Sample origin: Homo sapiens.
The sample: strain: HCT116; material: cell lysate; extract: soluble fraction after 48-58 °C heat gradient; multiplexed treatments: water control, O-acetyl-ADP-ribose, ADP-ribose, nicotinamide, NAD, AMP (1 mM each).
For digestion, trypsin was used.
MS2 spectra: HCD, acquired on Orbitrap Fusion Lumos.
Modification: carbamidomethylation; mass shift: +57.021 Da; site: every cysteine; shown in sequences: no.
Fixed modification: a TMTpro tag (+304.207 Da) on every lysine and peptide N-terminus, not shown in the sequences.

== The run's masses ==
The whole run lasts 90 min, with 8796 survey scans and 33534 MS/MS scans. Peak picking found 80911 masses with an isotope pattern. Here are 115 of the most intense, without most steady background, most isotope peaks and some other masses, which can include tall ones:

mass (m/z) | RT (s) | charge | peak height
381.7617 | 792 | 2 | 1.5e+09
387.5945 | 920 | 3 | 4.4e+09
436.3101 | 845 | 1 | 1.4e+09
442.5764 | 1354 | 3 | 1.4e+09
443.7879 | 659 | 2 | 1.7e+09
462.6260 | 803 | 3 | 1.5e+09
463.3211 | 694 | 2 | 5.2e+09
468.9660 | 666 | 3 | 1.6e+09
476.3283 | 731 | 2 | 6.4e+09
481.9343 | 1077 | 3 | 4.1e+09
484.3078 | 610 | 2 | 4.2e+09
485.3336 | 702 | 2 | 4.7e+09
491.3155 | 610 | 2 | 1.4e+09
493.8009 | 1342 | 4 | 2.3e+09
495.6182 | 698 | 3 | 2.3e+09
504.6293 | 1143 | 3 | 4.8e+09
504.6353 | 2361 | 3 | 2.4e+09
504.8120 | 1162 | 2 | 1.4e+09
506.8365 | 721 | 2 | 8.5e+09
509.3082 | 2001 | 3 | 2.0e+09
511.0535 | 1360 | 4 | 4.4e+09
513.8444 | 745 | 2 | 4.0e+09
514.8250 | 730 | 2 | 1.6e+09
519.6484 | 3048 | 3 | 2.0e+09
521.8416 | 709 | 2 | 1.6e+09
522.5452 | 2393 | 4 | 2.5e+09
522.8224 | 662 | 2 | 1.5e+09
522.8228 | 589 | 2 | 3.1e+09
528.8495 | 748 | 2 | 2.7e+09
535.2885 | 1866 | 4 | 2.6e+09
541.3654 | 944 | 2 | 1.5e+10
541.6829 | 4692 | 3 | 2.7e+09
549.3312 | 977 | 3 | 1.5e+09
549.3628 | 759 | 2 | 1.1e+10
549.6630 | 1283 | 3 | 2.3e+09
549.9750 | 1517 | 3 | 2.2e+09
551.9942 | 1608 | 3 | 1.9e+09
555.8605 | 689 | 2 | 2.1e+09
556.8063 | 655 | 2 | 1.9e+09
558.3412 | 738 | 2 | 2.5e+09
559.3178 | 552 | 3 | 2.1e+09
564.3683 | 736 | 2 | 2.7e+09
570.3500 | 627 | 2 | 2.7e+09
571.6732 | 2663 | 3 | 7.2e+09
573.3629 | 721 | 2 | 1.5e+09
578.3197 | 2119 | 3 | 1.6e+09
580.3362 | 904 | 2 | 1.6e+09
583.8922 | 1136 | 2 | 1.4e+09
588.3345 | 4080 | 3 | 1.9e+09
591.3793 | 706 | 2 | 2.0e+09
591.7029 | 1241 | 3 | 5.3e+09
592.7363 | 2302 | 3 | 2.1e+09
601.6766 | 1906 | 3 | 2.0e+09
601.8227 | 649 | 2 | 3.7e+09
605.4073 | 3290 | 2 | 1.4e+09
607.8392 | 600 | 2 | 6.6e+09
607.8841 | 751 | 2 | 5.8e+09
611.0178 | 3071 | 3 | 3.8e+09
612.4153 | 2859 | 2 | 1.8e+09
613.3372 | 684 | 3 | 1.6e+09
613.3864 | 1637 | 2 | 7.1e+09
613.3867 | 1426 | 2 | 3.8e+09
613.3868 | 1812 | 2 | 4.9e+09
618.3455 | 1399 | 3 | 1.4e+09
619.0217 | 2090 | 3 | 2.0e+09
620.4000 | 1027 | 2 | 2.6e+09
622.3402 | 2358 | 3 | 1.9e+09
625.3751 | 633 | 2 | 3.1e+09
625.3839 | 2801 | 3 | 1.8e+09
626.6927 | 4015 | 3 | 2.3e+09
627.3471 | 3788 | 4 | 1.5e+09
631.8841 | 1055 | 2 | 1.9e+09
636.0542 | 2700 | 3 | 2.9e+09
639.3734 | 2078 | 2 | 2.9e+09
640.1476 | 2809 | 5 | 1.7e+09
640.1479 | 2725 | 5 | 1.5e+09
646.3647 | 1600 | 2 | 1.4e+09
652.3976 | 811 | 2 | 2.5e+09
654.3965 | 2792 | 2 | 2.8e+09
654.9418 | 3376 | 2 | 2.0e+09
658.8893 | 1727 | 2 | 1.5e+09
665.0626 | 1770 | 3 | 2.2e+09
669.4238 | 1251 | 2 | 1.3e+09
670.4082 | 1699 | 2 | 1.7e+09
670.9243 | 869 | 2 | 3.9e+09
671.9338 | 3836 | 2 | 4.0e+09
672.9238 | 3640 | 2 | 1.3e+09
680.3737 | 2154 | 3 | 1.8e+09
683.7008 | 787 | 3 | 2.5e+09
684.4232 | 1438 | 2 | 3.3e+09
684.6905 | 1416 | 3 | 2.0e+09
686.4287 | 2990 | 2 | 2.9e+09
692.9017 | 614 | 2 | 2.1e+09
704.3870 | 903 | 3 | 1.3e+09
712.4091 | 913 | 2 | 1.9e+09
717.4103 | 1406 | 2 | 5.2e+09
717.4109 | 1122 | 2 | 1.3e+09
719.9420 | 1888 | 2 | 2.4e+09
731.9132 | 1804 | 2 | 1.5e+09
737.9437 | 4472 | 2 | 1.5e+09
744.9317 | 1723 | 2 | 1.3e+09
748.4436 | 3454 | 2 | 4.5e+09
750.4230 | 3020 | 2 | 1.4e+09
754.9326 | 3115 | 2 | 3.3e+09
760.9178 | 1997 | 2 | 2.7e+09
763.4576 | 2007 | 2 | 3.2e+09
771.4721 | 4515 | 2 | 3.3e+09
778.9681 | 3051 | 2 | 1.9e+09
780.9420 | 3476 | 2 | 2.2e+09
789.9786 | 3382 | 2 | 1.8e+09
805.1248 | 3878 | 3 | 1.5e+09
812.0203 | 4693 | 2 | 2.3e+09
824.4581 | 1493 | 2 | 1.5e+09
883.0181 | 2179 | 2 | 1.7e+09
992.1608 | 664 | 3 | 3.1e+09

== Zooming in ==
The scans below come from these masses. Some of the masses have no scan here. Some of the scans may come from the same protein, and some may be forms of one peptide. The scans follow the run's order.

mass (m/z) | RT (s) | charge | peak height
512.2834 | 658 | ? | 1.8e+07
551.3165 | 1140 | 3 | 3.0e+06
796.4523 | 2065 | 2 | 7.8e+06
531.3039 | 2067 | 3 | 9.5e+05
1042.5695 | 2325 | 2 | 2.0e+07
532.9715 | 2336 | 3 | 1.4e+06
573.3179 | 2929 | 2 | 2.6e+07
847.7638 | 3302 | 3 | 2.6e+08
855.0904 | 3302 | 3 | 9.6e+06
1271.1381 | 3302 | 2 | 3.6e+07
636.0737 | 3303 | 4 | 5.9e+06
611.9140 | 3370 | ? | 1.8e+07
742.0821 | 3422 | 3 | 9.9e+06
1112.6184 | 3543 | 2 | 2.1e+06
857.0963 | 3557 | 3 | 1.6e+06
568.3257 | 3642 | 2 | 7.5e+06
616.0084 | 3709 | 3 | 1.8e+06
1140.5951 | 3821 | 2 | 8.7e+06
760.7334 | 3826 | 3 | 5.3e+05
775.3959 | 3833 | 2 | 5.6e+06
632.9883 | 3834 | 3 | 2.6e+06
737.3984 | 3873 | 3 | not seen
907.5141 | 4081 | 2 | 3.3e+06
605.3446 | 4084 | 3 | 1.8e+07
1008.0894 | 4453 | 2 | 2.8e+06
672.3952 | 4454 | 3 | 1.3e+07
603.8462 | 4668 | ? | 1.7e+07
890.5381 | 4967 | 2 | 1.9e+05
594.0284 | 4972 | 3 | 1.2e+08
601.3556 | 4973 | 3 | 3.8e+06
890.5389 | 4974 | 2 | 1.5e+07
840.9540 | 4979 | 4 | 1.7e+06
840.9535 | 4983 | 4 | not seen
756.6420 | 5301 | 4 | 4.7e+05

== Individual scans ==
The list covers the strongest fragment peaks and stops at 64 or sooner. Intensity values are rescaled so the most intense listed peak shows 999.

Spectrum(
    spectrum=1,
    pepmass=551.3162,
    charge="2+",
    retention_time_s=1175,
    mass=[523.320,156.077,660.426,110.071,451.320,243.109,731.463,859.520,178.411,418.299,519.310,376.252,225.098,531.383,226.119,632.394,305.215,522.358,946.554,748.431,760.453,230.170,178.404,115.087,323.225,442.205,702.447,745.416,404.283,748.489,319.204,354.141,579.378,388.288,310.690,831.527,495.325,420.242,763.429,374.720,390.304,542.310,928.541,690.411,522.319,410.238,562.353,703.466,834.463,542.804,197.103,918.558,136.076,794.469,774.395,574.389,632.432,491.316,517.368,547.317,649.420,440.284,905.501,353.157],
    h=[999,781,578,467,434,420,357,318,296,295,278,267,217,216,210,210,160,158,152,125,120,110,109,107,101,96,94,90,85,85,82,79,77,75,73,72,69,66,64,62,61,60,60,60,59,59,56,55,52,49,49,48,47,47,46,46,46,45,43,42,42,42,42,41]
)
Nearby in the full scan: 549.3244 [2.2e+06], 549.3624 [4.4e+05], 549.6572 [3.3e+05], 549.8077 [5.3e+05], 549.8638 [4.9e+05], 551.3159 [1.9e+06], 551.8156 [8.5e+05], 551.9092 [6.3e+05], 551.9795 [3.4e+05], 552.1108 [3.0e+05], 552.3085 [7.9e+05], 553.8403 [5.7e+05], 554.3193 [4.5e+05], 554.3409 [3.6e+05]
Annotated peaks: {"156.077": "y1", "243.109": "y2", "442.205": "y4", "418.299": "b1", "531.383": "b2", "660.426": "b3", "731.463": "b4", "859.520": "b5", "946.554": "b6", "225.098": "y2-H2O", "353.157": "y3-H2O", "354.141": "y3-NH3", "928.541": "b6-H2O", "390.304": "a1", "632.432": "a3", "703.466": "a4", "831.527": "a5", "918.558": "a6", "542.310": "p-H2O^2+", "542.804": "p-NH3^2+", "110.071": "Imm-H", "305.215": "intact tag"}
Shortlist: {"LLEAQSH": 0.99}
From: Spectrin alpha chain, non-erythrocytic 1 (SPTAN1, Q13813)

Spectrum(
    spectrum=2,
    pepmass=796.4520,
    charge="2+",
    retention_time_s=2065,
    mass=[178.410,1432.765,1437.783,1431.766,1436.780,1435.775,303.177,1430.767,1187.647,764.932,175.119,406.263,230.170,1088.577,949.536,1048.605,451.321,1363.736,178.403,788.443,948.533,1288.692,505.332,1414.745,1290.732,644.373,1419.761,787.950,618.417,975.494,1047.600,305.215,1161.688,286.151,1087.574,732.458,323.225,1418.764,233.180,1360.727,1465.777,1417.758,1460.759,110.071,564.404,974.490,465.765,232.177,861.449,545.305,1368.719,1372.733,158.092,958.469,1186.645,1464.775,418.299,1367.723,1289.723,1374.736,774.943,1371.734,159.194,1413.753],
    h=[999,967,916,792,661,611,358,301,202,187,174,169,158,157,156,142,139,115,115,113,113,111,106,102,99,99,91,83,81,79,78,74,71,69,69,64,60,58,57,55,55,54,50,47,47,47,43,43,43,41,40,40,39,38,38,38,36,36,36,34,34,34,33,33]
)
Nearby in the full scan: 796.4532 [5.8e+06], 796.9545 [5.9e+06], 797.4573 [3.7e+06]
Annotated peaks: {"175.119": "y1", "303.177": "y2", "545.305": "y4", "644.373": "y5", "974.490": "y8", "1087.574": "y9", "1186.645": "y10", "406.263": "b1", "505.332": "b2", "618.417": "b3", "732.458": "b4", "948.533": "b6", "1047.600": "b7", "1289.723": "b9", "158.092": "y1-NH3", "286.151": "y2-NH3", "305.215": "intact tag"}
Shortlist: {"TVLNSEVLEQR": 0.99}
From: Shootin-1 (SHTN1, A0MZ66)

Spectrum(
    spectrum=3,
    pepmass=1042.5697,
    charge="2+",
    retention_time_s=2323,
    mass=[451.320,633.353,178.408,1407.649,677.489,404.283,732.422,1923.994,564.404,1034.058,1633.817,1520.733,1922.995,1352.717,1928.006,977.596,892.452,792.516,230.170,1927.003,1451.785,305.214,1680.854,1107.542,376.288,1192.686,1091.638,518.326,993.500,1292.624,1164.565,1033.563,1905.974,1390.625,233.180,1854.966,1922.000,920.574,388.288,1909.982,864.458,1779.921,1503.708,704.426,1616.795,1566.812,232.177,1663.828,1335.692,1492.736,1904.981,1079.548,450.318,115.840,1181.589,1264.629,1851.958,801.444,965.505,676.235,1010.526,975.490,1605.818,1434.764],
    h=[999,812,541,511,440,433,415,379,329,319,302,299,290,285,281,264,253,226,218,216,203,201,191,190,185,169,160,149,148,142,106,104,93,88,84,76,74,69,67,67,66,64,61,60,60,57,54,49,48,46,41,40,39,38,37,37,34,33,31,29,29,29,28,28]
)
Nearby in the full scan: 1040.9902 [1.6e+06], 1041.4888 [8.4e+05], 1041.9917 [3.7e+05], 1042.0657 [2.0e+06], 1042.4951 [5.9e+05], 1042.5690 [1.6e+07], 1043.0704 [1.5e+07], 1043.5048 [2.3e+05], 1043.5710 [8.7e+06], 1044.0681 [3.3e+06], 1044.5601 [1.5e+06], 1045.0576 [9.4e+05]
Annotated peaks: {"451.320": "y1", "564.404": "y2", "677.489": "y3", "792.516": "y4", "920.574": "y5", "977.596": "y6", "1091.638": "y7", "1192.686": "y8", "1352.717": "y9", "1451.785": "y10", "1566.812": "y11", "1680.854": "y12", "404.283": "b1", "518.326": "b2", "633.353": "b3", "732.422": "b4", "892.452": "b5", "993.500": "b6", "1107.542": "b7", "1164.565": "b8", "1292.624": "b9", "1407.649": "b10", "1520.733": "b11", "1633.817": "b12", "1335.692": "y9-NH3", "1434.764": "y10-NH3", "1663.828": "y12-NH3", "975.490": "b6-H2O", "1390.625": "b10-NH3", "1503.708": "b11-NH3", "1616.795": "b12-NH3", "376.288": "a1", "704.426": "a4", "864.458": "a5", "965.505": "a6", "1079.548": "a7", "1264.629": "a9", "1492.736": "a11", "1605.818": "a12", "1033.563": "p-H2O^2+", "1034.058": "p-NH3^2+", "305.214": "intact tag"}
Shortlist: {"VNDVCTNGQDLIK": 0.99}
From: Spectrin alpha chain, non-erythrocytic 1 (SPTAN1, Q13813)

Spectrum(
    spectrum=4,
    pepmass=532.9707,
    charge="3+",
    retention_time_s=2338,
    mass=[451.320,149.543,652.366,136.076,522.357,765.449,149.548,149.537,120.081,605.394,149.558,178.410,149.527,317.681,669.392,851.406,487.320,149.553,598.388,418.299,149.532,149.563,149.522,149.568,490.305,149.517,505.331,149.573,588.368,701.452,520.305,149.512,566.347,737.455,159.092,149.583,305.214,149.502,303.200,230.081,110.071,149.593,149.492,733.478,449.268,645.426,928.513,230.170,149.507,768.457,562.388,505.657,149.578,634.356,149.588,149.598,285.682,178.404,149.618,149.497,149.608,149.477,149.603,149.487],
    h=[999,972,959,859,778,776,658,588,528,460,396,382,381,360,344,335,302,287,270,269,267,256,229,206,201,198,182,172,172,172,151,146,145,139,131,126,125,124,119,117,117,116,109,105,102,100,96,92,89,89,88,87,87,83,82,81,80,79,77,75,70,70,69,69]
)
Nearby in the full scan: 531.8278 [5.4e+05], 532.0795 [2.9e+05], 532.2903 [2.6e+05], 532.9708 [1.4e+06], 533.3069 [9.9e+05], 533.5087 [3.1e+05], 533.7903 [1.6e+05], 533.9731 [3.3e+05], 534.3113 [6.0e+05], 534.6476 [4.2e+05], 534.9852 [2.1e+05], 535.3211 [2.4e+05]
Annotated peaks: {"451.320": "y1", "522.357": "y2", "669.392": "y3", "418.299": "b1", "505.331": "b2", "652.366": "b3", "765.449": "b4", "928.513": "b5", "605.394": "y3-CH4SO", "768.457": "y4-CH4SO", "487.320": "b2-H2O", "588.368": "b3-CH4SO", "634.356": "b3-H2O", "701.452": "b4-CH4SO", "737.455": "a4", "136.076": "Imm-Y", "305.214": "intact tag"}
Shortlist: {"ISM[+15.9949]LYM[+15.9949]AK": 0.99}
From: Shootin-1 (SHTN1, A0MZ66)

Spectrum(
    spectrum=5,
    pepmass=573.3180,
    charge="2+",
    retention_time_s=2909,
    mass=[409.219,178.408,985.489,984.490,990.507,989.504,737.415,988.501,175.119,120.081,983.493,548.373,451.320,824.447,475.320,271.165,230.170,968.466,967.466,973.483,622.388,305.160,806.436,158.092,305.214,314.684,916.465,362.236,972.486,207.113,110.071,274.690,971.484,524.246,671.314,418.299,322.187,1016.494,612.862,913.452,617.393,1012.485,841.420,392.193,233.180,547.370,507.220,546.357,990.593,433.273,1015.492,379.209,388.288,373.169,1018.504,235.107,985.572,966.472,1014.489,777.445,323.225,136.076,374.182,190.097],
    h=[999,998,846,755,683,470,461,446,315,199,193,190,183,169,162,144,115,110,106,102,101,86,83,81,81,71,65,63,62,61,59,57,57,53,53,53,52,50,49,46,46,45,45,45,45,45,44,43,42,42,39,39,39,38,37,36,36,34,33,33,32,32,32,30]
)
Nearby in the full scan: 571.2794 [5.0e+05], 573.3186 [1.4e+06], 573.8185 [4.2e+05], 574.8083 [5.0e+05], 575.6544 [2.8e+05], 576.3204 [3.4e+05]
Annotated peaks: {"175.119": "y1", "322.187": "y2", "409.219": "y3", "524.246": "y4", "671.314": "y5", "362.236": "b1", "475.320": "b2", "622.388": "b3", "737.415": "b4", "824.447": "b5", "158.092": "y1-NH3", "305.160": "y2-NH3", "392.193": "y3-NH3", "507.220": "y4-NH3", "806.436": "b5-H2O", "120.081": "Imm-F", "305.214": "intact tag"}
Shortlist: {"GLFDSFR": 0.99}
From: Biorientation of chromosomes in cell division protein 1 (BOD1, Q96IK1) (or a close relative)

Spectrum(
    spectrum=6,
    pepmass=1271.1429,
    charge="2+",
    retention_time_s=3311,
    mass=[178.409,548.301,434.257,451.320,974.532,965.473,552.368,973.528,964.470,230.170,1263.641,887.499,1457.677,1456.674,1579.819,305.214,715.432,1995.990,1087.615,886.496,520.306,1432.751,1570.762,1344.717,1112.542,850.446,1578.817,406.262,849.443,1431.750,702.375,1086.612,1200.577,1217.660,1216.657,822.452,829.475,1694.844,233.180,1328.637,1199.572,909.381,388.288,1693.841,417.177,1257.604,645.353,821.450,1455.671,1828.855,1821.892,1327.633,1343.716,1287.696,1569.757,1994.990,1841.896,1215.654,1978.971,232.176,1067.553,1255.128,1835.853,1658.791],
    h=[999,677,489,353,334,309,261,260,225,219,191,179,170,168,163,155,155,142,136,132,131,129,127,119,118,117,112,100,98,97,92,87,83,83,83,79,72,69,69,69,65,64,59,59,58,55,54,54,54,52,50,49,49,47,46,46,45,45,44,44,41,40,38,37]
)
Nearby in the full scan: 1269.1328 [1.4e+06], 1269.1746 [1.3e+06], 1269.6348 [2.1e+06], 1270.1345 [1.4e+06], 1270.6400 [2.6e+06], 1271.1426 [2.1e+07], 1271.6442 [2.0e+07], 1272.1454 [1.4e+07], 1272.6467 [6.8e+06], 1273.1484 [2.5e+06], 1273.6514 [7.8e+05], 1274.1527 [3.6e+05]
Annotated peaks: {"451.320": "y1", "552.368": "y2", "715.432": "y3", "829.475": "y4", "886.496": "y5", "973.528": "y6", "1086.612": "y7", "1215.654": "y8", "1343.716": "y10", "434.257": "b1", "548.301": "b2", "645.353": "b3", "702.375": "b4", "849.443": "b5", "964.470": "b6", "1455.671": "b11", "1821.892": "y14-H2O", "406.262": "a1", "520.306": "a2", "821.450": "a5", "417.177": "PGFD internal", "305.214": "intact tag"}
Shortlist: {"ENPGFDFSGAEISGNYTK": 0.99}
From: NudC domain-containing protein 2 (NUDCD2, Q8WVJ2)

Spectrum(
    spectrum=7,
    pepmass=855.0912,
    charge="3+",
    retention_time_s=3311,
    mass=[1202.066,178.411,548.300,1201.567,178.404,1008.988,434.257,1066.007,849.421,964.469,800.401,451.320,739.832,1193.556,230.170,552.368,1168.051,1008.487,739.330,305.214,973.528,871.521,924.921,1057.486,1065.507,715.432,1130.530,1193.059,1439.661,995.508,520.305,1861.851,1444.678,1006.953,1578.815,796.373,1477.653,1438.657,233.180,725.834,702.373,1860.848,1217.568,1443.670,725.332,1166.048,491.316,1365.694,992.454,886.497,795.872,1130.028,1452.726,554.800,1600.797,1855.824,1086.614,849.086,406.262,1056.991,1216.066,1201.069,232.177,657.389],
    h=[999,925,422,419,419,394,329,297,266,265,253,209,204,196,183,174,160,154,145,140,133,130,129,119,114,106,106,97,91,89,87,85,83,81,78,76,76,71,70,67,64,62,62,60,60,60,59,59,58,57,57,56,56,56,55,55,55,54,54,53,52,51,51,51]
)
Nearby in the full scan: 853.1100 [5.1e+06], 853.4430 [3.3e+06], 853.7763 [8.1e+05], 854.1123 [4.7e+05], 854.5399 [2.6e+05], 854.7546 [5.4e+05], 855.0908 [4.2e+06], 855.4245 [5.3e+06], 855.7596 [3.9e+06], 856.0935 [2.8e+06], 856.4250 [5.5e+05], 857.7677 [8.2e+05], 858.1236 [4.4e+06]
Relative to scan 6, the neutral mass is about 21.98 Da heavier. The peaks in common include scan 6's b4, b6, y1, y2, y3, y5, y6 and y7. Moved by the same mass: scan 6's b11 to 1477.653, y10 to 1365.694.
Annotated peaks: {"451.320": "y1", "552.368": "y2", "715.432": "y3", "886.497": "y5", "973.528": "y6", "1086.614": "y7", "1365.694": "y10", "1452.726": "y11", "800.401": "y12^2+", "1008.487": "y16^2+", "1065.507": "y17^2+", "434.257": "b1", "548.300": "b2", "702.373": "b4", "964.469": "b6", "1477.653": "b11", "1056.991": "y17-NH3^2+", "406.262": "a1", "520.305": "a2", "849.086": "p-H2O^3+", "849.421": "p-NH3^3+", "305.214": "intact tag", "1057.486": "y17-NH3^2+ M+1"}
Shortlist: {"ENPGFDFSGAEISGNYTK + a sodium ion in place of a proton (+21.982 Da) (site open)": 0.90}
From: NudC domain-containing protein 2 (NUDCD2, Q8WVJ2)

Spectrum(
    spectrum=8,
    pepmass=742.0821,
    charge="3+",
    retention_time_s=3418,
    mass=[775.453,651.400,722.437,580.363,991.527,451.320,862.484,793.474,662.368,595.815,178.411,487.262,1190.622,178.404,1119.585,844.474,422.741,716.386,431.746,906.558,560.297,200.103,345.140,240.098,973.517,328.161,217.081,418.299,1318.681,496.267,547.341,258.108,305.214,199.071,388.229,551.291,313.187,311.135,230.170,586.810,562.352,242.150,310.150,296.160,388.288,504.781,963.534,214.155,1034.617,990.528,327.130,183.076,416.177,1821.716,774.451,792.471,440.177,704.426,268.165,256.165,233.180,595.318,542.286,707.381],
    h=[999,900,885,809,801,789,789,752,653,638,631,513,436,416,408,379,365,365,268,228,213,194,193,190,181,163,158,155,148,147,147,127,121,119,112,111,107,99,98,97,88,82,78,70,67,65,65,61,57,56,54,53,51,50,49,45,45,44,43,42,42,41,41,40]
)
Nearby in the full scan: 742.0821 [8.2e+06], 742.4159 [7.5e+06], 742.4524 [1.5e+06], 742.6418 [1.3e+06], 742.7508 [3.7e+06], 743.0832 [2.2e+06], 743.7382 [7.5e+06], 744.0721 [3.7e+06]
Annotated peaks: {"451.320": "y1", "580.363": "y2", "651.400": "y3", "722.437": "y4", "793.474": "y5", "906.558": "y6", "1034.617": "y7", "418.299": "b1", "547.341": "b2", "662.368": "b3", "775.453": "b4", "862.484": "b5", "1119.585": "b7", "1190.622": "b8", "1318.681": "b9", "562.352": "y2-H2O", "704.426": "y4-H2O", "716.386": "y11-H2O^2+", "844.474": "b5-H2O", "973.517": "b6-NH3", "200.103": "AQ internal", "214.155": "QL-CO internal", "240.098": "QE-H2O internal", "242.150": "QL internal", "256.165": "LAA internal", "258.108": "QE internal", "313.187": "AQL internal", "327.130": "SQE-H2O internal", "345.140": "SQE internal", "416.177": "SQEA internal", "305.214": "intact tag"}
Shortlist: {"IEDLSQEAQLAAAEK": 0.70, "IEDLSEQAQLAAAEK": 0.30}
These differ by one swap of neighbours.
From: Putative nascent polypeptide-associated complex subunit alpha-like protein (NACA4P, Q9BZK3), if the peptide is right

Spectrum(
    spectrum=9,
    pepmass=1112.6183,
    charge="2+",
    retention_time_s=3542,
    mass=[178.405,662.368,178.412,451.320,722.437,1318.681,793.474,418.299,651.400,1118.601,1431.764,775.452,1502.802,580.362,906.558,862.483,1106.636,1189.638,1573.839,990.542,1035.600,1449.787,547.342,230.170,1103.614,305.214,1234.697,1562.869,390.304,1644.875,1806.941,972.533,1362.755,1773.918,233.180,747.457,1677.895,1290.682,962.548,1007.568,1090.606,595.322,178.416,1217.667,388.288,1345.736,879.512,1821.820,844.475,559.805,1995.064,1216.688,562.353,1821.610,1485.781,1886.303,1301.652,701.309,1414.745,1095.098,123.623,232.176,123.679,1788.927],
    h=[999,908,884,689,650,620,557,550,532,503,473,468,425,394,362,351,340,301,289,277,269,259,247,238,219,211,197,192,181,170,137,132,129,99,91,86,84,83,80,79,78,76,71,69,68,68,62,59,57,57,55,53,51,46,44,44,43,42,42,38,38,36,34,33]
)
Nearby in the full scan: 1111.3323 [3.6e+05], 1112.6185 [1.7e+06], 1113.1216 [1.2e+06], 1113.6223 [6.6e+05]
Annotated peaks: {"451.320": "y1", "580.362": "y2", "651.400": "y3", "722.437": "y4", "793.474": "y5", "906.558": "y6", "1234.697": "y9", "1362.755": "y10", "1449.787": "y11", "1562.869": "y12", "1677.895": "y13", "1806.941": "y14", "418.299": "b1", "547.342": "b2", "662.368": "b3", "775.452": "b4", "862.483": "b5", "990.542": "b6", "1318.681": "b9", "1431.764": "b10", "1502.802": "b11", "1573.839": "b12", "1644.875": "b13", "1773.918": "b14", "562.353": "y2-H2O", "1216.688": "y9-H2O", "1217.667": "y9-NH3", "1345.736": "y10-NH3", "1788.927": "y14-H2O", "844.475": "b5-H2O", "972.533": "b6-H2O", "1301.652": "b9-NH3", "1414.745": "b10-NH3", "1485.781": "b11-NH3", "390.304": "a1", "747.457": "a4", "962.548": "a6", "1290.682": "a9", "1103.614": "p-H2O^2+", "305.214": "intact tag"}
Shortlist: {"IEDLSQEAQLAAAEK": 0.99}
From: Putative nascent polypeptide-associated complex subunit alpha-like protein (NACA4P, Q9BZK3)

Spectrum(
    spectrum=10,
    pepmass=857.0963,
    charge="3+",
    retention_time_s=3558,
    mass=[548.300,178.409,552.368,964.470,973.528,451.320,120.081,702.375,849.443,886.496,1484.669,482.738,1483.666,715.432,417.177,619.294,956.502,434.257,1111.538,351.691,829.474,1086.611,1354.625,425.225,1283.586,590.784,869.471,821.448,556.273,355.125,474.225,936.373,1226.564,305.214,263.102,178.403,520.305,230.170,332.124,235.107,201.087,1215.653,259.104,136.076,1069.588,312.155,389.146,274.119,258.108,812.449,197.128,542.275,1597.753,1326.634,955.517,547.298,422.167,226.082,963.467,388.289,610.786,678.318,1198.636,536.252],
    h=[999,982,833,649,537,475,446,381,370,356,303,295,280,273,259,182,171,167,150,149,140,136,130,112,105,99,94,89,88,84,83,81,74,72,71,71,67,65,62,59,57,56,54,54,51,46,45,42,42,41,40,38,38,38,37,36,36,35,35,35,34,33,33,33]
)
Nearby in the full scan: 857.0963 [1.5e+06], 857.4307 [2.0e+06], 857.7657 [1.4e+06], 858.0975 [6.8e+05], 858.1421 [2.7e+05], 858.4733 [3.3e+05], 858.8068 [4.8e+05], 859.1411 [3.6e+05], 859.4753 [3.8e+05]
Against scan 6, the neutral mass is about 28.00 Da heavier. Shared peaks include scan 6's y1, y2, y3, y4, y5, y6, y7 and y8. Shifted by that mass: scan 6's b11 to 1483.666.
Annotated peaks: {"451.320": "y1", "552.368": "y2", "715.432": "y3", "829.474": "y4", "886.496": "y5", "973.528": "y6", "1086.611": "y7", "1215.653": "y8", "434.257": "b1", "548.300": "b2", "702.375": "b4", "849.443": "b5", "964.470": "b6", "1111.538": "b7", "1226.564": "b8", "1283.586": "b9", "1354.625": "b10", "1483.666": "b11", "812.449": "y4-NH3", "869.471": "y5-NH3", "955.517": "y6-H2O", "956.502": "y6-NH3", "1069.588": "y7-NH3", "1198.636": "y8-NH3", "520.305": "a2", "821.448": "a5", "1326.634": "a10", "201.087": "AE internal", "235.107": "FD-CO internal", "258.108": "GAE internal", "259.104": "SGN internal", "263.102": "FD internal", "417.177": "PGFD internal", "422.167": "SGNY internal", "120.081": "Imm-F", "136.076": "Imm-Y", "305.214": "intact tag", "1484.669": "b11 M+1"}
Shortlist: {"ENPGFDFS[+27.9949]GAEISGNYTK": 0.90}
From: NudC domain-containing protein 2 (NUDCD2, Q8WVJ2)

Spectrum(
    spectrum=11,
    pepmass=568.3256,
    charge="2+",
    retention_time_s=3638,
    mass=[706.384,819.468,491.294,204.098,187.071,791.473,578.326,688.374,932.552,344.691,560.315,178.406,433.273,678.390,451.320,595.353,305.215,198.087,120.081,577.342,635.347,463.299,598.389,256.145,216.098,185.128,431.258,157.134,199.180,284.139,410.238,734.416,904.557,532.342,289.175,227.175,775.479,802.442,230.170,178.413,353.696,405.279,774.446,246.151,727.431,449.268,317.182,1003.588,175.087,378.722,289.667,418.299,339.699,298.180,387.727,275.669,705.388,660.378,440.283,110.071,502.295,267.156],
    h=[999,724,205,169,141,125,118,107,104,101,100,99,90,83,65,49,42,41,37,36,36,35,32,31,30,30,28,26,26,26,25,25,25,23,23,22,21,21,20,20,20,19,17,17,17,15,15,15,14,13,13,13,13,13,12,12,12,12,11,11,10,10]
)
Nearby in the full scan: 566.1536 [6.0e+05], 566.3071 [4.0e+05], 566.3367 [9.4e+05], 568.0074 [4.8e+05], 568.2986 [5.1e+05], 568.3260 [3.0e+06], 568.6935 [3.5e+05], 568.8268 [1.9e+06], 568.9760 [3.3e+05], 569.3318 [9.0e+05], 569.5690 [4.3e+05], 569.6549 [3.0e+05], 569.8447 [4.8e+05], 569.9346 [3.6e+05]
Annotated peaks: {"204.098": "y2", "317.182": "y3", "491.294": "b1", "578.326": "b2", "706.384": "b3", "819.468": "b4", "932.552": "b5", "1003.588": "b6", "187.071": "y2-NH3", "560.315": "b2-H2O", "688.374": "b3-H2O", "802.442": "b4-NH3", "463.299": "a1", "678.390": "a3", "791.473": "a4", "904.557": "a5", "157.134": "LA-CO internal", "185.128": "LA internal", "198.087": "SQ-H2O internal", "199.180": "LL-CO internal", "216.098": "SQ internal", "227.175": "LL internal", "305.215": "intact tag"}
Shortlist: {"WSQLLAN": 0.99}
From: Spectrin alpha chain, non-erythrocytic 1 (SPTAN1, Q13813)

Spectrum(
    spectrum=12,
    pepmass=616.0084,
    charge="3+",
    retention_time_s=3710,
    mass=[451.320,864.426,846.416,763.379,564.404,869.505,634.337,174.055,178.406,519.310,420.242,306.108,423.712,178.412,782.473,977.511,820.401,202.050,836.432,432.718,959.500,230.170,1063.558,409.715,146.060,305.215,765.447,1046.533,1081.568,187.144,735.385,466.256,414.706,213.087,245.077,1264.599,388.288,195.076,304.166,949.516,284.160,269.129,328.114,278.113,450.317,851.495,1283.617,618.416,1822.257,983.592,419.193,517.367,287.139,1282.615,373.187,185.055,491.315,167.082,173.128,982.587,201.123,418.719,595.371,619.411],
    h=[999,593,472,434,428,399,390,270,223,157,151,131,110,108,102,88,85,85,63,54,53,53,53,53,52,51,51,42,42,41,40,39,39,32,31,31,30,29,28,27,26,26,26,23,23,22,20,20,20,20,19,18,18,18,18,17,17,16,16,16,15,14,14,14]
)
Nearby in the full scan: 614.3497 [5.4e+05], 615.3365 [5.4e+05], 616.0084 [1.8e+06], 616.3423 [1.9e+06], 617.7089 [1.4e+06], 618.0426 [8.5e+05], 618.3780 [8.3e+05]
Annotated peaks: {"451.320": "y1", "564.404": "y2", "782.473": "y3", "869.505": "y4", "982.587": "y5", "420.242": "b1", "519.310": "b2", "634.337": "b3", "763.379": "b4", "864.426": "b5", "977.511": "b6", "1282.615": "b8", "765.447": "y3-NH3", "851.495": "y4-H2O", "846.416": "b5-H2O", "959.500": "b6-H2O", "1046.533": "b7-H2O", "1264.599": "b8-H2O", "491.315": "a2", "735.385": "a4", "836.432": "a5", "949.516": "a6", "173.128": "IS-CO internal", "201.123": "IS internal", "245.077": "DE internal", "278.113": "SW[+31.9898]-CO internal", "306.108": "SW[+31.9898] internal", "419.193": "ISW[+31.9898] internal", "305.215": "intact tag", "1283.617": "b8 M+1"}
Shortlist: {"DVDETISW[+31.9898]IK": 0.90}
From: Spectrin alpha chain, non-erythrocytic 1 (SPTAN1, Q13813)

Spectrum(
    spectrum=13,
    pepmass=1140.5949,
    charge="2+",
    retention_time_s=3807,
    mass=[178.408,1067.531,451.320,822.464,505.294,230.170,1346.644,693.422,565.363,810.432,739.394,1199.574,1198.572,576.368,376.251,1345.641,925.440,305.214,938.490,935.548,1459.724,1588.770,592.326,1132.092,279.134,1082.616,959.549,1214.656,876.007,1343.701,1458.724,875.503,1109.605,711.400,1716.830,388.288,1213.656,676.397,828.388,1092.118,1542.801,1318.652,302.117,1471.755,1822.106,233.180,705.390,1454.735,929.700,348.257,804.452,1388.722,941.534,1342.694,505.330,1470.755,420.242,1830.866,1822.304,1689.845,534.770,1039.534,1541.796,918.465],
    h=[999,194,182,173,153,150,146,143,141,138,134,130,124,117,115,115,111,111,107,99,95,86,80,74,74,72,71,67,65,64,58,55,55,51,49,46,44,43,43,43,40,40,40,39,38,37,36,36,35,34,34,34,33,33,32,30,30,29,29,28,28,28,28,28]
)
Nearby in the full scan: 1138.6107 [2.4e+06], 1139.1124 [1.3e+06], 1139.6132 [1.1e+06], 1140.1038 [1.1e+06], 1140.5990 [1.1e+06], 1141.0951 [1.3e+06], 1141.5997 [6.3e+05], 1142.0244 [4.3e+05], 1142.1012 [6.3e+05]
Annotated peaks: {"451.320": "y1", "565.363": "y2", "693.422": "y3", "822.464": "y4", "935.548": "y5", "1082.616": "y6", "1213.656": "y7", "1342.694": "y8", "1470.755": "y9", "1541.796": "y10", "376.251": "b1", "505.294": "b2", "592.326": "b3", "739.394": "b4", "810.432": "b5", "938.490": "b6", "1067.531": "b7", "1198.572": "b8", "1345.641": "b9", "1458.724": "b10", "676.397": "y3-NH3", "804.452": "y4-H2O", "348.257": "a1", "711.400": "a4", "1039.534": "a7", "1132.092": "p-NH3^2+", "305.214": "intact tag", "1199.574": "b8 M+1", "1346.644": "b9 M+1", "1459.724": "b10 M+1", "1471.755": "y9 M+1", "1542.801": "y10 M+1"}
Shortlist: {"AESFAQEMFIEQNK": 0.99}
From: Shootin-1 (SHTN1, A0MZ66)

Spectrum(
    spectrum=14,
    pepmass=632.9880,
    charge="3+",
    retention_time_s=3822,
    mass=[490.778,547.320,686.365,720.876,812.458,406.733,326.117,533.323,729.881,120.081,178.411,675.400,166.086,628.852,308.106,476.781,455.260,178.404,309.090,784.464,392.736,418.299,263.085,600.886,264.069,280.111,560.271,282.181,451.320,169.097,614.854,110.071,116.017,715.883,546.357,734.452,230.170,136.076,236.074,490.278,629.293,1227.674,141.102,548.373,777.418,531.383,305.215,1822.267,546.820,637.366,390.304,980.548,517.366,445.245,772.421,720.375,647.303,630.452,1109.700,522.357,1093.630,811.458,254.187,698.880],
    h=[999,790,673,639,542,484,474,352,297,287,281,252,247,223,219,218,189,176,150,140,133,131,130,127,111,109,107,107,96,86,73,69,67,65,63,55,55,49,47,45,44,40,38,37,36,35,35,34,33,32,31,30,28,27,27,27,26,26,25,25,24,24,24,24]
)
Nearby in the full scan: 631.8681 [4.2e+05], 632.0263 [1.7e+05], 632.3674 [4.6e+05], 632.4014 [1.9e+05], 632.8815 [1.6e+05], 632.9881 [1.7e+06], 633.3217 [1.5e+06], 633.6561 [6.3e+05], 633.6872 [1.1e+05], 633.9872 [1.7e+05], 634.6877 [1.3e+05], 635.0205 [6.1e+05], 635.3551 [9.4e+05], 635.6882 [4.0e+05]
Annotated peaks: {"166.086": "y1", "326.117": "y2", "418.299": "b1", "546.357": "b2", "675.400": "b3", "812.458": "b4", "406.733": "b4^2+", "455.260": "b5^2+", "980.548": "b6", "490.778": "b6^2+", "1093.630": "b7", "547.320": "b7^2+", "628.852": "b8^2+", "686.365": "b9^2+", "729.881": "b10^2+", "308.106": "y2-H2O", "720.876": "b10-H2O^2+", "777.418": "b11-H2O^2+", "390.304": "a1", "784.464": "a4", "141.102": "PA-CO internal", "169.097": "PA internal", "282.181": "PAI internal", "445.245": "PAIY internal", "560.271": "PAIYD internal", "647.303": "PAIYDS internal", "110.071": "Imm-H", "120.081": "Imm-F", "136.076": "Imm-Y", "305.215": "intact tag"}
Shortlist: {"IQEHPAIYDSICF": 0.99}
From: Protein SAAL1 (SAAL1, Q96ER3)

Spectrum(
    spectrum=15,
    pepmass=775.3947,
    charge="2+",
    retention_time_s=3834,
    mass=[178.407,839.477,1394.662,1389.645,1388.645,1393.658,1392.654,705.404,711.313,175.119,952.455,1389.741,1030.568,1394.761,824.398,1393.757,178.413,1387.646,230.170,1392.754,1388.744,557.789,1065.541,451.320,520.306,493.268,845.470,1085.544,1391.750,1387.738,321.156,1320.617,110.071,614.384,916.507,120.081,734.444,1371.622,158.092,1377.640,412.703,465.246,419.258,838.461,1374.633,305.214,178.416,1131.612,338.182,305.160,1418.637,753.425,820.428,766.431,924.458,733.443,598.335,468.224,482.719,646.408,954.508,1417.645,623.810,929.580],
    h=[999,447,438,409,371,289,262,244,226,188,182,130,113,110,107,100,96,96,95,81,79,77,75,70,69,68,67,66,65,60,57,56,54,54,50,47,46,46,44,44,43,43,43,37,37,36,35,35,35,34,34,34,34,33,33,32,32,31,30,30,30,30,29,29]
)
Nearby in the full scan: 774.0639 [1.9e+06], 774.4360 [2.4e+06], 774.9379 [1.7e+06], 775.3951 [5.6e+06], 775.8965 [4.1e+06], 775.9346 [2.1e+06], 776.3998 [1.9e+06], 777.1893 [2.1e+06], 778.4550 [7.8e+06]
Annotated peaks: {"175.119": "y1", "338.182": "y2", "598.335": "y4", "839.477": "y6", "954.508": "y7", "1085.544": "y8", "465.246": "b1", "711.313": "b3", "824.398": "b4", "952.455": "b5", "1065.541": "b6", "158.092": "y1-NH3", "321.156": "y2-NH3", "468.224": "y3-NH3", "924.458": "a5", "120.081": "Imm-F", "305.214": "intact tag"}
Shortlist: {"CMDLQLFYR": 0.99}
From: Spectrin alpha chain, non-erythrocytic 1 (SPTAN1, Q13813)

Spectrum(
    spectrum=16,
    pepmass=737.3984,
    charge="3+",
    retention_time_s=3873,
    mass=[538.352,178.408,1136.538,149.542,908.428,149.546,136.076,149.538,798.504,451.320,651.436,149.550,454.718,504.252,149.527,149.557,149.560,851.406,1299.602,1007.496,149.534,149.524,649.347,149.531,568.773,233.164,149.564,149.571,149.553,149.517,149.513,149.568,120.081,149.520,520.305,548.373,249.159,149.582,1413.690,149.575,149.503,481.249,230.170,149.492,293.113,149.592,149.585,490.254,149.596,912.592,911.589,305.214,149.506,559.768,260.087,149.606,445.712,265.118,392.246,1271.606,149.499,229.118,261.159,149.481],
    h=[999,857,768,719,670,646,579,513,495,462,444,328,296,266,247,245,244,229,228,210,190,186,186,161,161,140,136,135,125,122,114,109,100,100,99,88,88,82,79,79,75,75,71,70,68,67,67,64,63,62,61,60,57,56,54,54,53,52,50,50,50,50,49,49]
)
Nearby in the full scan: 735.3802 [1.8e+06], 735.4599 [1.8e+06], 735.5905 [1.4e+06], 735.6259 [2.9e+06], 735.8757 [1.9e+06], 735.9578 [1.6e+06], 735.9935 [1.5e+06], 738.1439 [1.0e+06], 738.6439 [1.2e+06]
Annotated peaks: {"451.320": "y1", "538.352": "y2", "651.436": "y3", "798.504": "y4", "911.589": "y5", "392.246": "b1", "520.305": "b2", "649.347": "b3", "851.406": "b5", "908.428": "b6", "1007.496": "b7", "1136.538": "b8", "1299.602": "b9", "1271.606": "a9", "229.118": "VE internal", "233.164": "IF-CO internal", "260.087": "SDG internal", "261.159": "IF internal", "265.118": "EY-CO internal", "293.113": "EY internal", "120.081": "Imm-F", "136.076": "Imm-Y", "305.214": "intact tag", "912.592": "y5 M+1"}
Shortlist: {"SQESDGVEYIFISK": 0.99}
From: MAGUK p55 subfamily member 7 (MPP7, Q5T2T1)

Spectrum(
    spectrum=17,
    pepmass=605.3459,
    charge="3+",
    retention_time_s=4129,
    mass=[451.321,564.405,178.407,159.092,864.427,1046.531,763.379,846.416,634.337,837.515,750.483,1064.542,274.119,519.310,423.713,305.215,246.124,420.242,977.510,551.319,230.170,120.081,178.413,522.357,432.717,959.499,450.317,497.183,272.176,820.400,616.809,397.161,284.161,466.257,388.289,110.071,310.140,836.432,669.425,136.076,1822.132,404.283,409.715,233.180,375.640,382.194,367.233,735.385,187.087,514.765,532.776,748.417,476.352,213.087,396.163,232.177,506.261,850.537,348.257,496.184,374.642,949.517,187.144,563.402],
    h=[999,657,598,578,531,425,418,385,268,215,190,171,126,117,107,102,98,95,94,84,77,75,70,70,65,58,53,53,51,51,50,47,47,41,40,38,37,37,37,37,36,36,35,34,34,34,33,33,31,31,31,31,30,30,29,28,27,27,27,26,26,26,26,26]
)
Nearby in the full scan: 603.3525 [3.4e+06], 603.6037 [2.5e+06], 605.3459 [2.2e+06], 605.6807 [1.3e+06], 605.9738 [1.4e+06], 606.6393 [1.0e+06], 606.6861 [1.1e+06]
Against scan 12, this peptide measures about 31.99 Da lighter. Shared peaks include scan 12's b1, b2, b3, b4, b5, b6, y1 and y2. Shifted by that mass: scan 12's y3 to 750.483, y4 to 837.515.
Annotated peaks: {"451.321": "y1", "564.405": "y2", "750.483": "y3", "837.515": "y4", "420.242": "b1", "519.310": "b2", "634.337": "b3", "763.379": "b4", "864.427": "b5", "977.510": "b6", "1064.542": "b7", "367.233": "y3-NH3^2+", "846.416": "b5-H2O", "959.499": "b6-H2O", "1046.531": "b7-H2O", "735.385": "a4", "836.432": "a5", "949.517": "a6", "246.124": "SW-CO internal", "274.119": "SW internal", "159.092": "Imm-W", "305.215": "intact tag"}
Shortlist: {"DVDETISWIK": 0.99}
From: Spectrin alpha chain, non-erythrocytic 1 (SPTAN1, Q13813)

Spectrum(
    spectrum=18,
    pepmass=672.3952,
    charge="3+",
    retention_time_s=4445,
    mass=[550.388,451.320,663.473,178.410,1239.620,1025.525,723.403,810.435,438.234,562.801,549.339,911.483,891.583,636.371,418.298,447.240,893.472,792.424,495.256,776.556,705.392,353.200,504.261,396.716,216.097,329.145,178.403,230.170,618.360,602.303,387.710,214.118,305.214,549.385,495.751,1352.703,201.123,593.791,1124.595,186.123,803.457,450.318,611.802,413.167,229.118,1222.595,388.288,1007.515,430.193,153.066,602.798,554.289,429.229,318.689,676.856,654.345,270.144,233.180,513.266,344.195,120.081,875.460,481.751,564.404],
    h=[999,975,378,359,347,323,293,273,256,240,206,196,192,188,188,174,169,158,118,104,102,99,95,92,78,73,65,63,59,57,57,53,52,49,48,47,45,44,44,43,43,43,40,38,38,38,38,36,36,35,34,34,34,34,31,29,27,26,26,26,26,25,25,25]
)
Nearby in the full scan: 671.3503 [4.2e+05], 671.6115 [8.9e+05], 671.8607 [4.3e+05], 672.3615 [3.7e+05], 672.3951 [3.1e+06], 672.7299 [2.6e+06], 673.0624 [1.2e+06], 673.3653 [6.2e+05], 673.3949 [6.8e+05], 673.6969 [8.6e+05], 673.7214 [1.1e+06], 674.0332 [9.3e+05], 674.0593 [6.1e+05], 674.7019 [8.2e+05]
Annotated peaks: {"451.320": "y1", "550.388": "y2", "663.473": "y3", "776.556": "y4", "891.583": "y5", "418.298": "b1", "549.339": "b2", "636.371": "b3", "723.403": "b4", "810.435": "b5", "911.483": "b6", "1025.525": "b7", "1124.595": "b8", "1239.620": "b9", "1352.703": "b10", "618.360": "b3-H2O", "705.392": "b4-H2O", "792.424": "b5-H2O", "893.472": "b6-H2O", "1007.515": "b7-H2O", "1222.595": "b9-NH3", "186.123": "NV-CO internal", "201.123": "DL-CO internal", "214.118": "NV internal", "216.097": "TN internal", "229.118": "DL internal", "329.145": "NVD internal", "430.193": "TNVD internal", "305.214": "intact tag"}
Shortlist: {"IMSSSTNVDLLVK": 0.99}
From: Protein SAAL1 (SAAL1, Q96ER3)

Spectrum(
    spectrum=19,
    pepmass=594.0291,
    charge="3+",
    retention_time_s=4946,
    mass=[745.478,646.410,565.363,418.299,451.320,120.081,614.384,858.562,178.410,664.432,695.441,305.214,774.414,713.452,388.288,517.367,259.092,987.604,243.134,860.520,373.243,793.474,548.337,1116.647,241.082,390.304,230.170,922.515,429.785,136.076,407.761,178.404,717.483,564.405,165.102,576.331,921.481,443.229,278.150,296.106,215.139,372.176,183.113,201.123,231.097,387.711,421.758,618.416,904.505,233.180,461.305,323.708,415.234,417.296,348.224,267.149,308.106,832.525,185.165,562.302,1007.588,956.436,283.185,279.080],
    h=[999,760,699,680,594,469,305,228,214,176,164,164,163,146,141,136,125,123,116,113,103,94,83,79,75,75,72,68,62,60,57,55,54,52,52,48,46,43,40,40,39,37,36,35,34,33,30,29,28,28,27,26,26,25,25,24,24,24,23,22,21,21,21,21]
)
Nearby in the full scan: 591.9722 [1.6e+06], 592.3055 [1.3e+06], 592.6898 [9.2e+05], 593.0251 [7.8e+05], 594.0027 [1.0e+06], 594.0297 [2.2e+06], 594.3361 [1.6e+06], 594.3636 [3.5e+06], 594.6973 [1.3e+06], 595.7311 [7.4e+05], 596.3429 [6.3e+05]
Annotated peaks: {"451.320": "y1", "565.363": "y2", "283.185": "y2^2+", "664.432": "y3", "793.474": "y4", "922.515": "y5", "418.299": "b1", "517.367": "b2", "646.410": "b3", "745.478": "b4", "858.562": "b5", "987.604": "b6", "1116.647": "b7", "548.337": "y2-NH3", "904.505": "y5-H2O", "390.304": "a1", "618.416": "a3", "717.483": "a4", "215.139": "IE-CO internal", "231.097": "EE-CO internal", "241.082": "EE-H2O internal", "243.134": "IE internal", "259.092": "EE internal", "372.176": "IEE internal", "305.214": "intact tag"}
Shortlist: {"LVEVIEEVNK": 0.99}
From: Shootin-1 (SHTN1, A0MZ66)

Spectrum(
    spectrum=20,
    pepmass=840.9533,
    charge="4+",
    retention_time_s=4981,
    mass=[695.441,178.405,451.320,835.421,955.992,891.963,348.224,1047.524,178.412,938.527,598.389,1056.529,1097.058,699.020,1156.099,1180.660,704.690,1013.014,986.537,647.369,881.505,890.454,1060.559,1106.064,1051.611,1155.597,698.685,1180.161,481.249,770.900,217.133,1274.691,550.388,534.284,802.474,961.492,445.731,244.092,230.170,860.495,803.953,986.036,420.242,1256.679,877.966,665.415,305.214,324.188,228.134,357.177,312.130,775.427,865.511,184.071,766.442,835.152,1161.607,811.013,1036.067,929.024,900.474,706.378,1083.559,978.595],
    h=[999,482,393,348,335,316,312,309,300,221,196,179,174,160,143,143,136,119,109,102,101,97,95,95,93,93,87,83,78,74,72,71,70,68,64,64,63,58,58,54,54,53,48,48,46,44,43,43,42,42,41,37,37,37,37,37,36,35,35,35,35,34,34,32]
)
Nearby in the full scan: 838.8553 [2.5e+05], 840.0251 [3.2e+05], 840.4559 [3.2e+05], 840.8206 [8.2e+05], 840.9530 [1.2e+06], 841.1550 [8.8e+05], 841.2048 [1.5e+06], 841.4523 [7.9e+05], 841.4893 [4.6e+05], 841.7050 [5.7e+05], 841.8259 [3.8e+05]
Annotated peaks: {"451.320": "y1", "598.389": "y2", "695.441": "y3", "348.224": "y3^2+", "881.505": "y5", "938.527": "y6", "1051.611": "y7", "420.242": "b1", "534.284": "b2", "647.369": "b3", "775.427": "b4", "890.454": "b5", "961.492": "b6", "1060.559": "b7", "1161.607": "b8", "1274.691": "b9", "706.378": "b10^2+", "770.900": "b11^2+", "835.421": "b12^2+", "891.963": "b13^2+", "955.992": "b14^2+", "1013.014": "b15^2+", "1056.529": "b16^2+", "1106.064": "b17^2+", "1155.597": "b18^2+", "1256.679": "b9-H2O", "1047.524": "b16-H2O^2+", "1097.058": "b17-H2O^2+", "228.134": "NI internal", "244.092": "QD internal", "357.177": "IQD internal", "305.214": "intact tag", "1156.099": "b18^2+ M+1"}
Shortlist: {"DNIQDAVTIHEEIQNSVVLGGEPFK": 0.99}
From: Zinc finger FYVE domain-containing protein 16 (ZFYVE16, Q7Z3T8)

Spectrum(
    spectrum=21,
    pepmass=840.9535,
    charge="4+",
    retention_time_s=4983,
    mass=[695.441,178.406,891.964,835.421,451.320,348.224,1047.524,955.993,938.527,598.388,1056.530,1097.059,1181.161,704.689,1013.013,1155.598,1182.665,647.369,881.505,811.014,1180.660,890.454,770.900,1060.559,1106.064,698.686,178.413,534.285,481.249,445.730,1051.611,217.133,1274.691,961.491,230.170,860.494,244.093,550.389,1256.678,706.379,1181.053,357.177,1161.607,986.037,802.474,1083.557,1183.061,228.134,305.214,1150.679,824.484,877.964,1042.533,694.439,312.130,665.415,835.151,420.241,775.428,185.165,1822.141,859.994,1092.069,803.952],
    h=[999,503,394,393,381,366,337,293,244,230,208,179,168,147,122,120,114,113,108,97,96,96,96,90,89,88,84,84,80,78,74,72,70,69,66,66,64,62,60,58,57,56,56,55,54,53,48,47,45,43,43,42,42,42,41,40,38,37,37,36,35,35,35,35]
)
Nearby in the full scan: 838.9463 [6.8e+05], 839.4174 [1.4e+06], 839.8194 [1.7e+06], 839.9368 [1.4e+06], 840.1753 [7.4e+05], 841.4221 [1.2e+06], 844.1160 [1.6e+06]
Same precursor as scan 20 and at about the same time. The peaks in common include scan 20's b18^2+, y1, y2, y3, y3^2+, y5, y6 and y7.
Annotated peaks: {"451.320": "y1", "598.388": "y2", "695.441": "y3", "348.224": "y3^2+", "824.484": "y4", "881.505": "y5", "938.527": "y6", "1051.611": "y7", "1150.679": "y8", "420.241": "b1", "534.285": "b2", "647.369": "b3", "775.428": "b4", "890.454": "b5", "961.491": "b6", "1060.559": "b7", "1161.607": "b8", "1274.691": "b9", "706.379": "b10^2+", "770.900": "b11^2+", "835.421": "b12^2+", "891.964": "b13^2+", "955.993": "b14^2+", "1013.013": "b15^2+", "1056.530": "b16^2+", "1106.064": "b17^2+", "1155.598": "b18^2+", "1256.678": "b9-H2O", "1047.524": "b16-H2O^2+", "1097.059": "b17-H2O^2+", "228.134": "NI internal", "244.093": "QD internal", "357.177": "IQD internal", "305.214": "intact tag"}
Shortlist: {"DNIQDAVTIHEEIQNSVVLGGEPFK": 0.99}
From: Zinc finger FYVE domain-containing protein 16 (ZFYVE16, Q7Z3T8)

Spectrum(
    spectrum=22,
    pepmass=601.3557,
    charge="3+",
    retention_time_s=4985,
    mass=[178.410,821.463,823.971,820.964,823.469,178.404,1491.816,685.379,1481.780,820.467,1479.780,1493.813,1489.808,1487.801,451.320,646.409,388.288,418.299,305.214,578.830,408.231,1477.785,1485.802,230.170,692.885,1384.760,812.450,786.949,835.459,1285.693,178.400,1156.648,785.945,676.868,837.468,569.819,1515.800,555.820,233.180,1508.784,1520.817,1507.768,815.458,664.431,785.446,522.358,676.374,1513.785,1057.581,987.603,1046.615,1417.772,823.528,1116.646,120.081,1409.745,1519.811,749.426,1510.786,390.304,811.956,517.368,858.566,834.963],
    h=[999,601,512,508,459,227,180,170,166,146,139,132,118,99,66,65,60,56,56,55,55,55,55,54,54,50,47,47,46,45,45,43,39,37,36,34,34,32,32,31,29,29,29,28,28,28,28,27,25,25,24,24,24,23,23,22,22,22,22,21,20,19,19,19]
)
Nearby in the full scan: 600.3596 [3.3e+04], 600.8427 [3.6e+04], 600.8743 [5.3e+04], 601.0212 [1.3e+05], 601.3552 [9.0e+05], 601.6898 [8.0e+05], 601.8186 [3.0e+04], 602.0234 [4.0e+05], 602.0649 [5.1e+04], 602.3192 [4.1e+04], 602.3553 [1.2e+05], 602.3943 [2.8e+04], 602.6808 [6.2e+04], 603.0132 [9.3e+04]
Annotated peaks: {"451.320": "y1", "664.431": "y3", "815.458": "y4", "408.231": "y4^2+", "1057.581": "y6", "1156.648": "y7", "578.830": "y7^2+", "1285.693": "y8", "1384.760": "y9", "692.885": "y9^2+", "418.299": "b1", "517.368": "b2", "646.409": "b3", "858.566": "b5", "987.603": "b6", "569.819": "y7-H2O^2+", "390.304": "a1", "305.214": "intact tag"}
Shortlist: {"LVEVIEEVNK and a sodium ion in place of a proton (+21.982 Da), position not fixed by the fragments": 0.40, "other": 0.60}
From: Shootin-1 (SHTN1, A0MZ66), if the peptide is right

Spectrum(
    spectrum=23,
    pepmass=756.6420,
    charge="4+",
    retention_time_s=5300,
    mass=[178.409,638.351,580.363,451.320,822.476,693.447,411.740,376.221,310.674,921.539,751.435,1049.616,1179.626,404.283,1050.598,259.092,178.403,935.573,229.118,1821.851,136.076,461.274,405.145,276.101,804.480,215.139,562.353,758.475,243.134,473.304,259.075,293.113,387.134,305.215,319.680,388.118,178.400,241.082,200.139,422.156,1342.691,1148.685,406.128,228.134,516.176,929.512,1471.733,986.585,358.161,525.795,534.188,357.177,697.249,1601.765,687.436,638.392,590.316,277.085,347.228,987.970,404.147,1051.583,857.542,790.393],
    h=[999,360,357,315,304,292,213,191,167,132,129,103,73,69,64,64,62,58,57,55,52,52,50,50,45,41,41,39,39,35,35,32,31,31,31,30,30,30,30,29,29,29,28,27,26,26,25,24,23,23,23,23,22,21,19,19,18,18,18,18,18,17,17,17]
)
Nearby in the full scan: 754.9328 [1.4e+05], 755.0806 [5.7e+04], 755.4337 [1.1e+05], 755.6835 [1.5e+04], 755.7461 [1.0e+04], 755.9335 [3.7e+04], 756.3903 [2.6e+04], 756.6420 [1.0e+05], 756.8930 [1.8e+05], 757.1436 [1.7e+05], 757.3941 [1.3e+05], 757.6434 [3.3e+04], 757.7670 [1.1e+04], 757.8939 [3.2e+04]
Annotated peaks: {"451.320": "y1", "580.363": "y2", "693.447": "y3", "347.228": "y3^2+", "935.573": "y5", "1049.616": "y6", "1148.685": "y7", "404.283": "b1", "638.351": "b3", "751.435": "b4", "822.476": "b5", "921.539": "b6", "1179.626": "b8", "1342.691": "b9", "1471.733": "b10", "562.353": "y2-H2O", "804.480": "y4-H2O", "473.304": "b2-H2O", "687.436": "b4-CH4SO", "758.475": "b5-CH4SO", "857.542": "b6-CH4SO", "986.585": "b7-CH4SO", "200.139": "QV-CO internal", "215.139": "LE-CO internal", "228.134": "QV internal", "229.118": "VE internal", "241.082": "EE-H2O internal", "243.134": "LE internal", "259.075": "EM[+15.9949]-H2O internal", "259.092": "EE internal", "276.101": "M[+15.9949]Q internal", "277.085": "EM[+15.9949] internal", "293.113": "EY internal", "357.177": "NLE internal", "358.161": "VEE internal", "387.134": "EM[+15.9949]Q-H2O internal", "388.118": "EEM[+15.9949]-H2O internal", "404.147": "EEY-H2O internal", "405.145": "EM[+15.9949]Q internal", "406.128": "EEM[+15.9949] internal", "422.156": "EEY internal", "534.188": "EEM[+15.9949]Q internal", "136.076": "Imm-Y", "305.215": "intact tag"}
Shortlist: {"VSM[+15.9949]LAVEEYEEM[+15.9949]QVNLELEK": 0.99}
From: Shootin-1 (SHTN1, A0MZ66)

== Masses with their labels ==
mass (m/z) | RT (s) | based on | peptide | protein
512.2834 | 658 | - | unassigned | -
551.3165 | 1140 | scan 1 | LLEAQSH | SPTAN1
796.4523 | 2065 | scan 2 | TVLNSEVLEQR | SHTN1
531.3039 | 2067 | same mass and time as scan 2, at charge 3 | TVLNSEVLEQR | SHTN1
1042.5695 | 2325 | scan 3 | VNDVCTNGQDLIK | SPTAN1
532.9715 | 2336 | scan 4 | ISM[+15.9949]LYM[+15.9949]AK | SHTN1
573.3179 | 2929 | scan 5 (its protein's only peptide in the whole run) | GLFDSFR | BOD1 (or a close relative) (rests on one peptide)
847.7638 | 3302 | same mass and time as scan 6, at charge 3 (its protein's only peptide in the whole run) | ENPGFDFSGAEISGNYTK | NUDCD2 (rests on one peptide)
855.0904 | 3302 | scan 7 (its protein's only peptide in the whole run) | ENPGFDFSGAEISGNYTK and a sodium ion in place of a proton (+21.982 Da), position not fixed by the fragments | NUDCD2 (rests on one peptide)
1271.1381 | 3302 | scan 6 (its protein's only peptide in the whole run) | ENPGFDFSGAEISGNYTK | NUDCD2 (rests on one peptide)
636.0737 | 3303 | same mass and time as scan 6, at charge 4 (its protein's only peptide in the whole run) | ENPGFDFSGAEISGNYTK | NUDCD2 (rests on one peptide)
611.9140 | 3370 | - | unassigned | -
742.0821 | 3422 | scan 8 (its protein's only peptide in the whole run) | IEDLSQEAQLAAAEK (uncertain) | NACA4P, if the peptide is right (rests on one peptide)
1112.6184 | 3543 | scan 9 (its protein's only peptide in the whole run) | IEDLSQEAQLAAAEK | NACA4P (rests on one peptide)
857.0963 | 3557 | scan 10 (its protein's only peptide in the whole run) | ENPGFDFS[+27.9949]GAEISGNYTK | NUDCD2 (rests on one peptide)
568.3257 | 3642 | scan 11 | WSQLLAN | SPTAN1
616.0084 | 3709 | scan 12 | DVDETISW[+31.9898]IK | SPTAN1
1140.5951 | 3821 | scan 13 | AESFAQEMFIEQNK | SHTN1
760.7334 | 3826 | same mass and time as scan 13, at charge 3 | AESFAQEMFIEQNK | SHTN1
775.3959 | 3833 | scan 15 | CMDLQLFYR | SPTAN1
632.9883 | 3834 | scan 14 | IQEHPAIYDSICF | SAAL1
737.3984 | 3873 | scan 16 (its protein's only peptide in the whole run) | SQESDGVEYIFISK | MPP7 (rests on one peptide)
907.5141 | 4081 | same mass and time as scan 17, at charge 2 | DVDETISWIK | SPTAN1
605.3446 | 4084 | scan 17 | DVDETISWIK | SPTAN1
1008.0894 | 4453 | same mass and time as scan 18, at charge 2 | IMSSSTNVDLLVK | SAAL1
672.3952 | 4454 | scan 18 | IMSSSTNVDLLVK | SAAL1
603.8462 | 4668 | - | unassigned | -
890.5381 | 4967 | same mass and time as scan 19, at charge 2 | LVEVIEEVNK | SHTN1
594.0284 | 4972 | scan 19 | LVEVIEEVNK | SHTN1
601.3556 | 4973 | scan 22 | LVEVIEEVNK with a sodium ion in place of a proton (+21.982 Da); the site is not settled (only a guess) | SHTN1, if the peptide is right
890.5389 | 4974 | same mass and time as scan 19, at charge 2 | LVEVIEEVNK | SHTN1
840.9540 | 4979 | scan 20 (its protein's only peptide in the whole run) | DNIQDAVTIHEEIQNSVVLGGEPFK | ZFYVE16 (rests on one peptide)
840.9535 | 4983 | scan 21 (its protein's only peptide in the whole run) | DNIQDAVTIHEEIQNSVVLGGEPFK | ZFYVE16 (rests on one peptide)
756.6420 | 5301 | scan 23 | VSM[+15.9949]LAVEEYEEM[+15.9949]QVNLELEK | SHTN1

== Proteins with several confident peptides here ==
- Scans 1, 3, 11, 12, 15 and 17: 5 peptides of Spectrin alpha chain, non-erythrocytic 1 (SPTAN1, Q13813). These scans cover residues 263-272, 466-474, 1926-1938, 2065-2071 and 2079-2085 of its 2472 residues.
- Scans 2, 4, 13, 19 and 23: 5 peptides of Shootin-1 (SHTN1, A0MZ66). These scans cover residues 100-107, 172-181, 187-197, 206-225 and 231-244 of its 631 residues. Scan 22 may belong here too.
- Scans 14 and 18: 2 peptides of Protein SAAL1 (SAAL1, Q96ER3). These scans cover residues 177-202 of its 474 residues.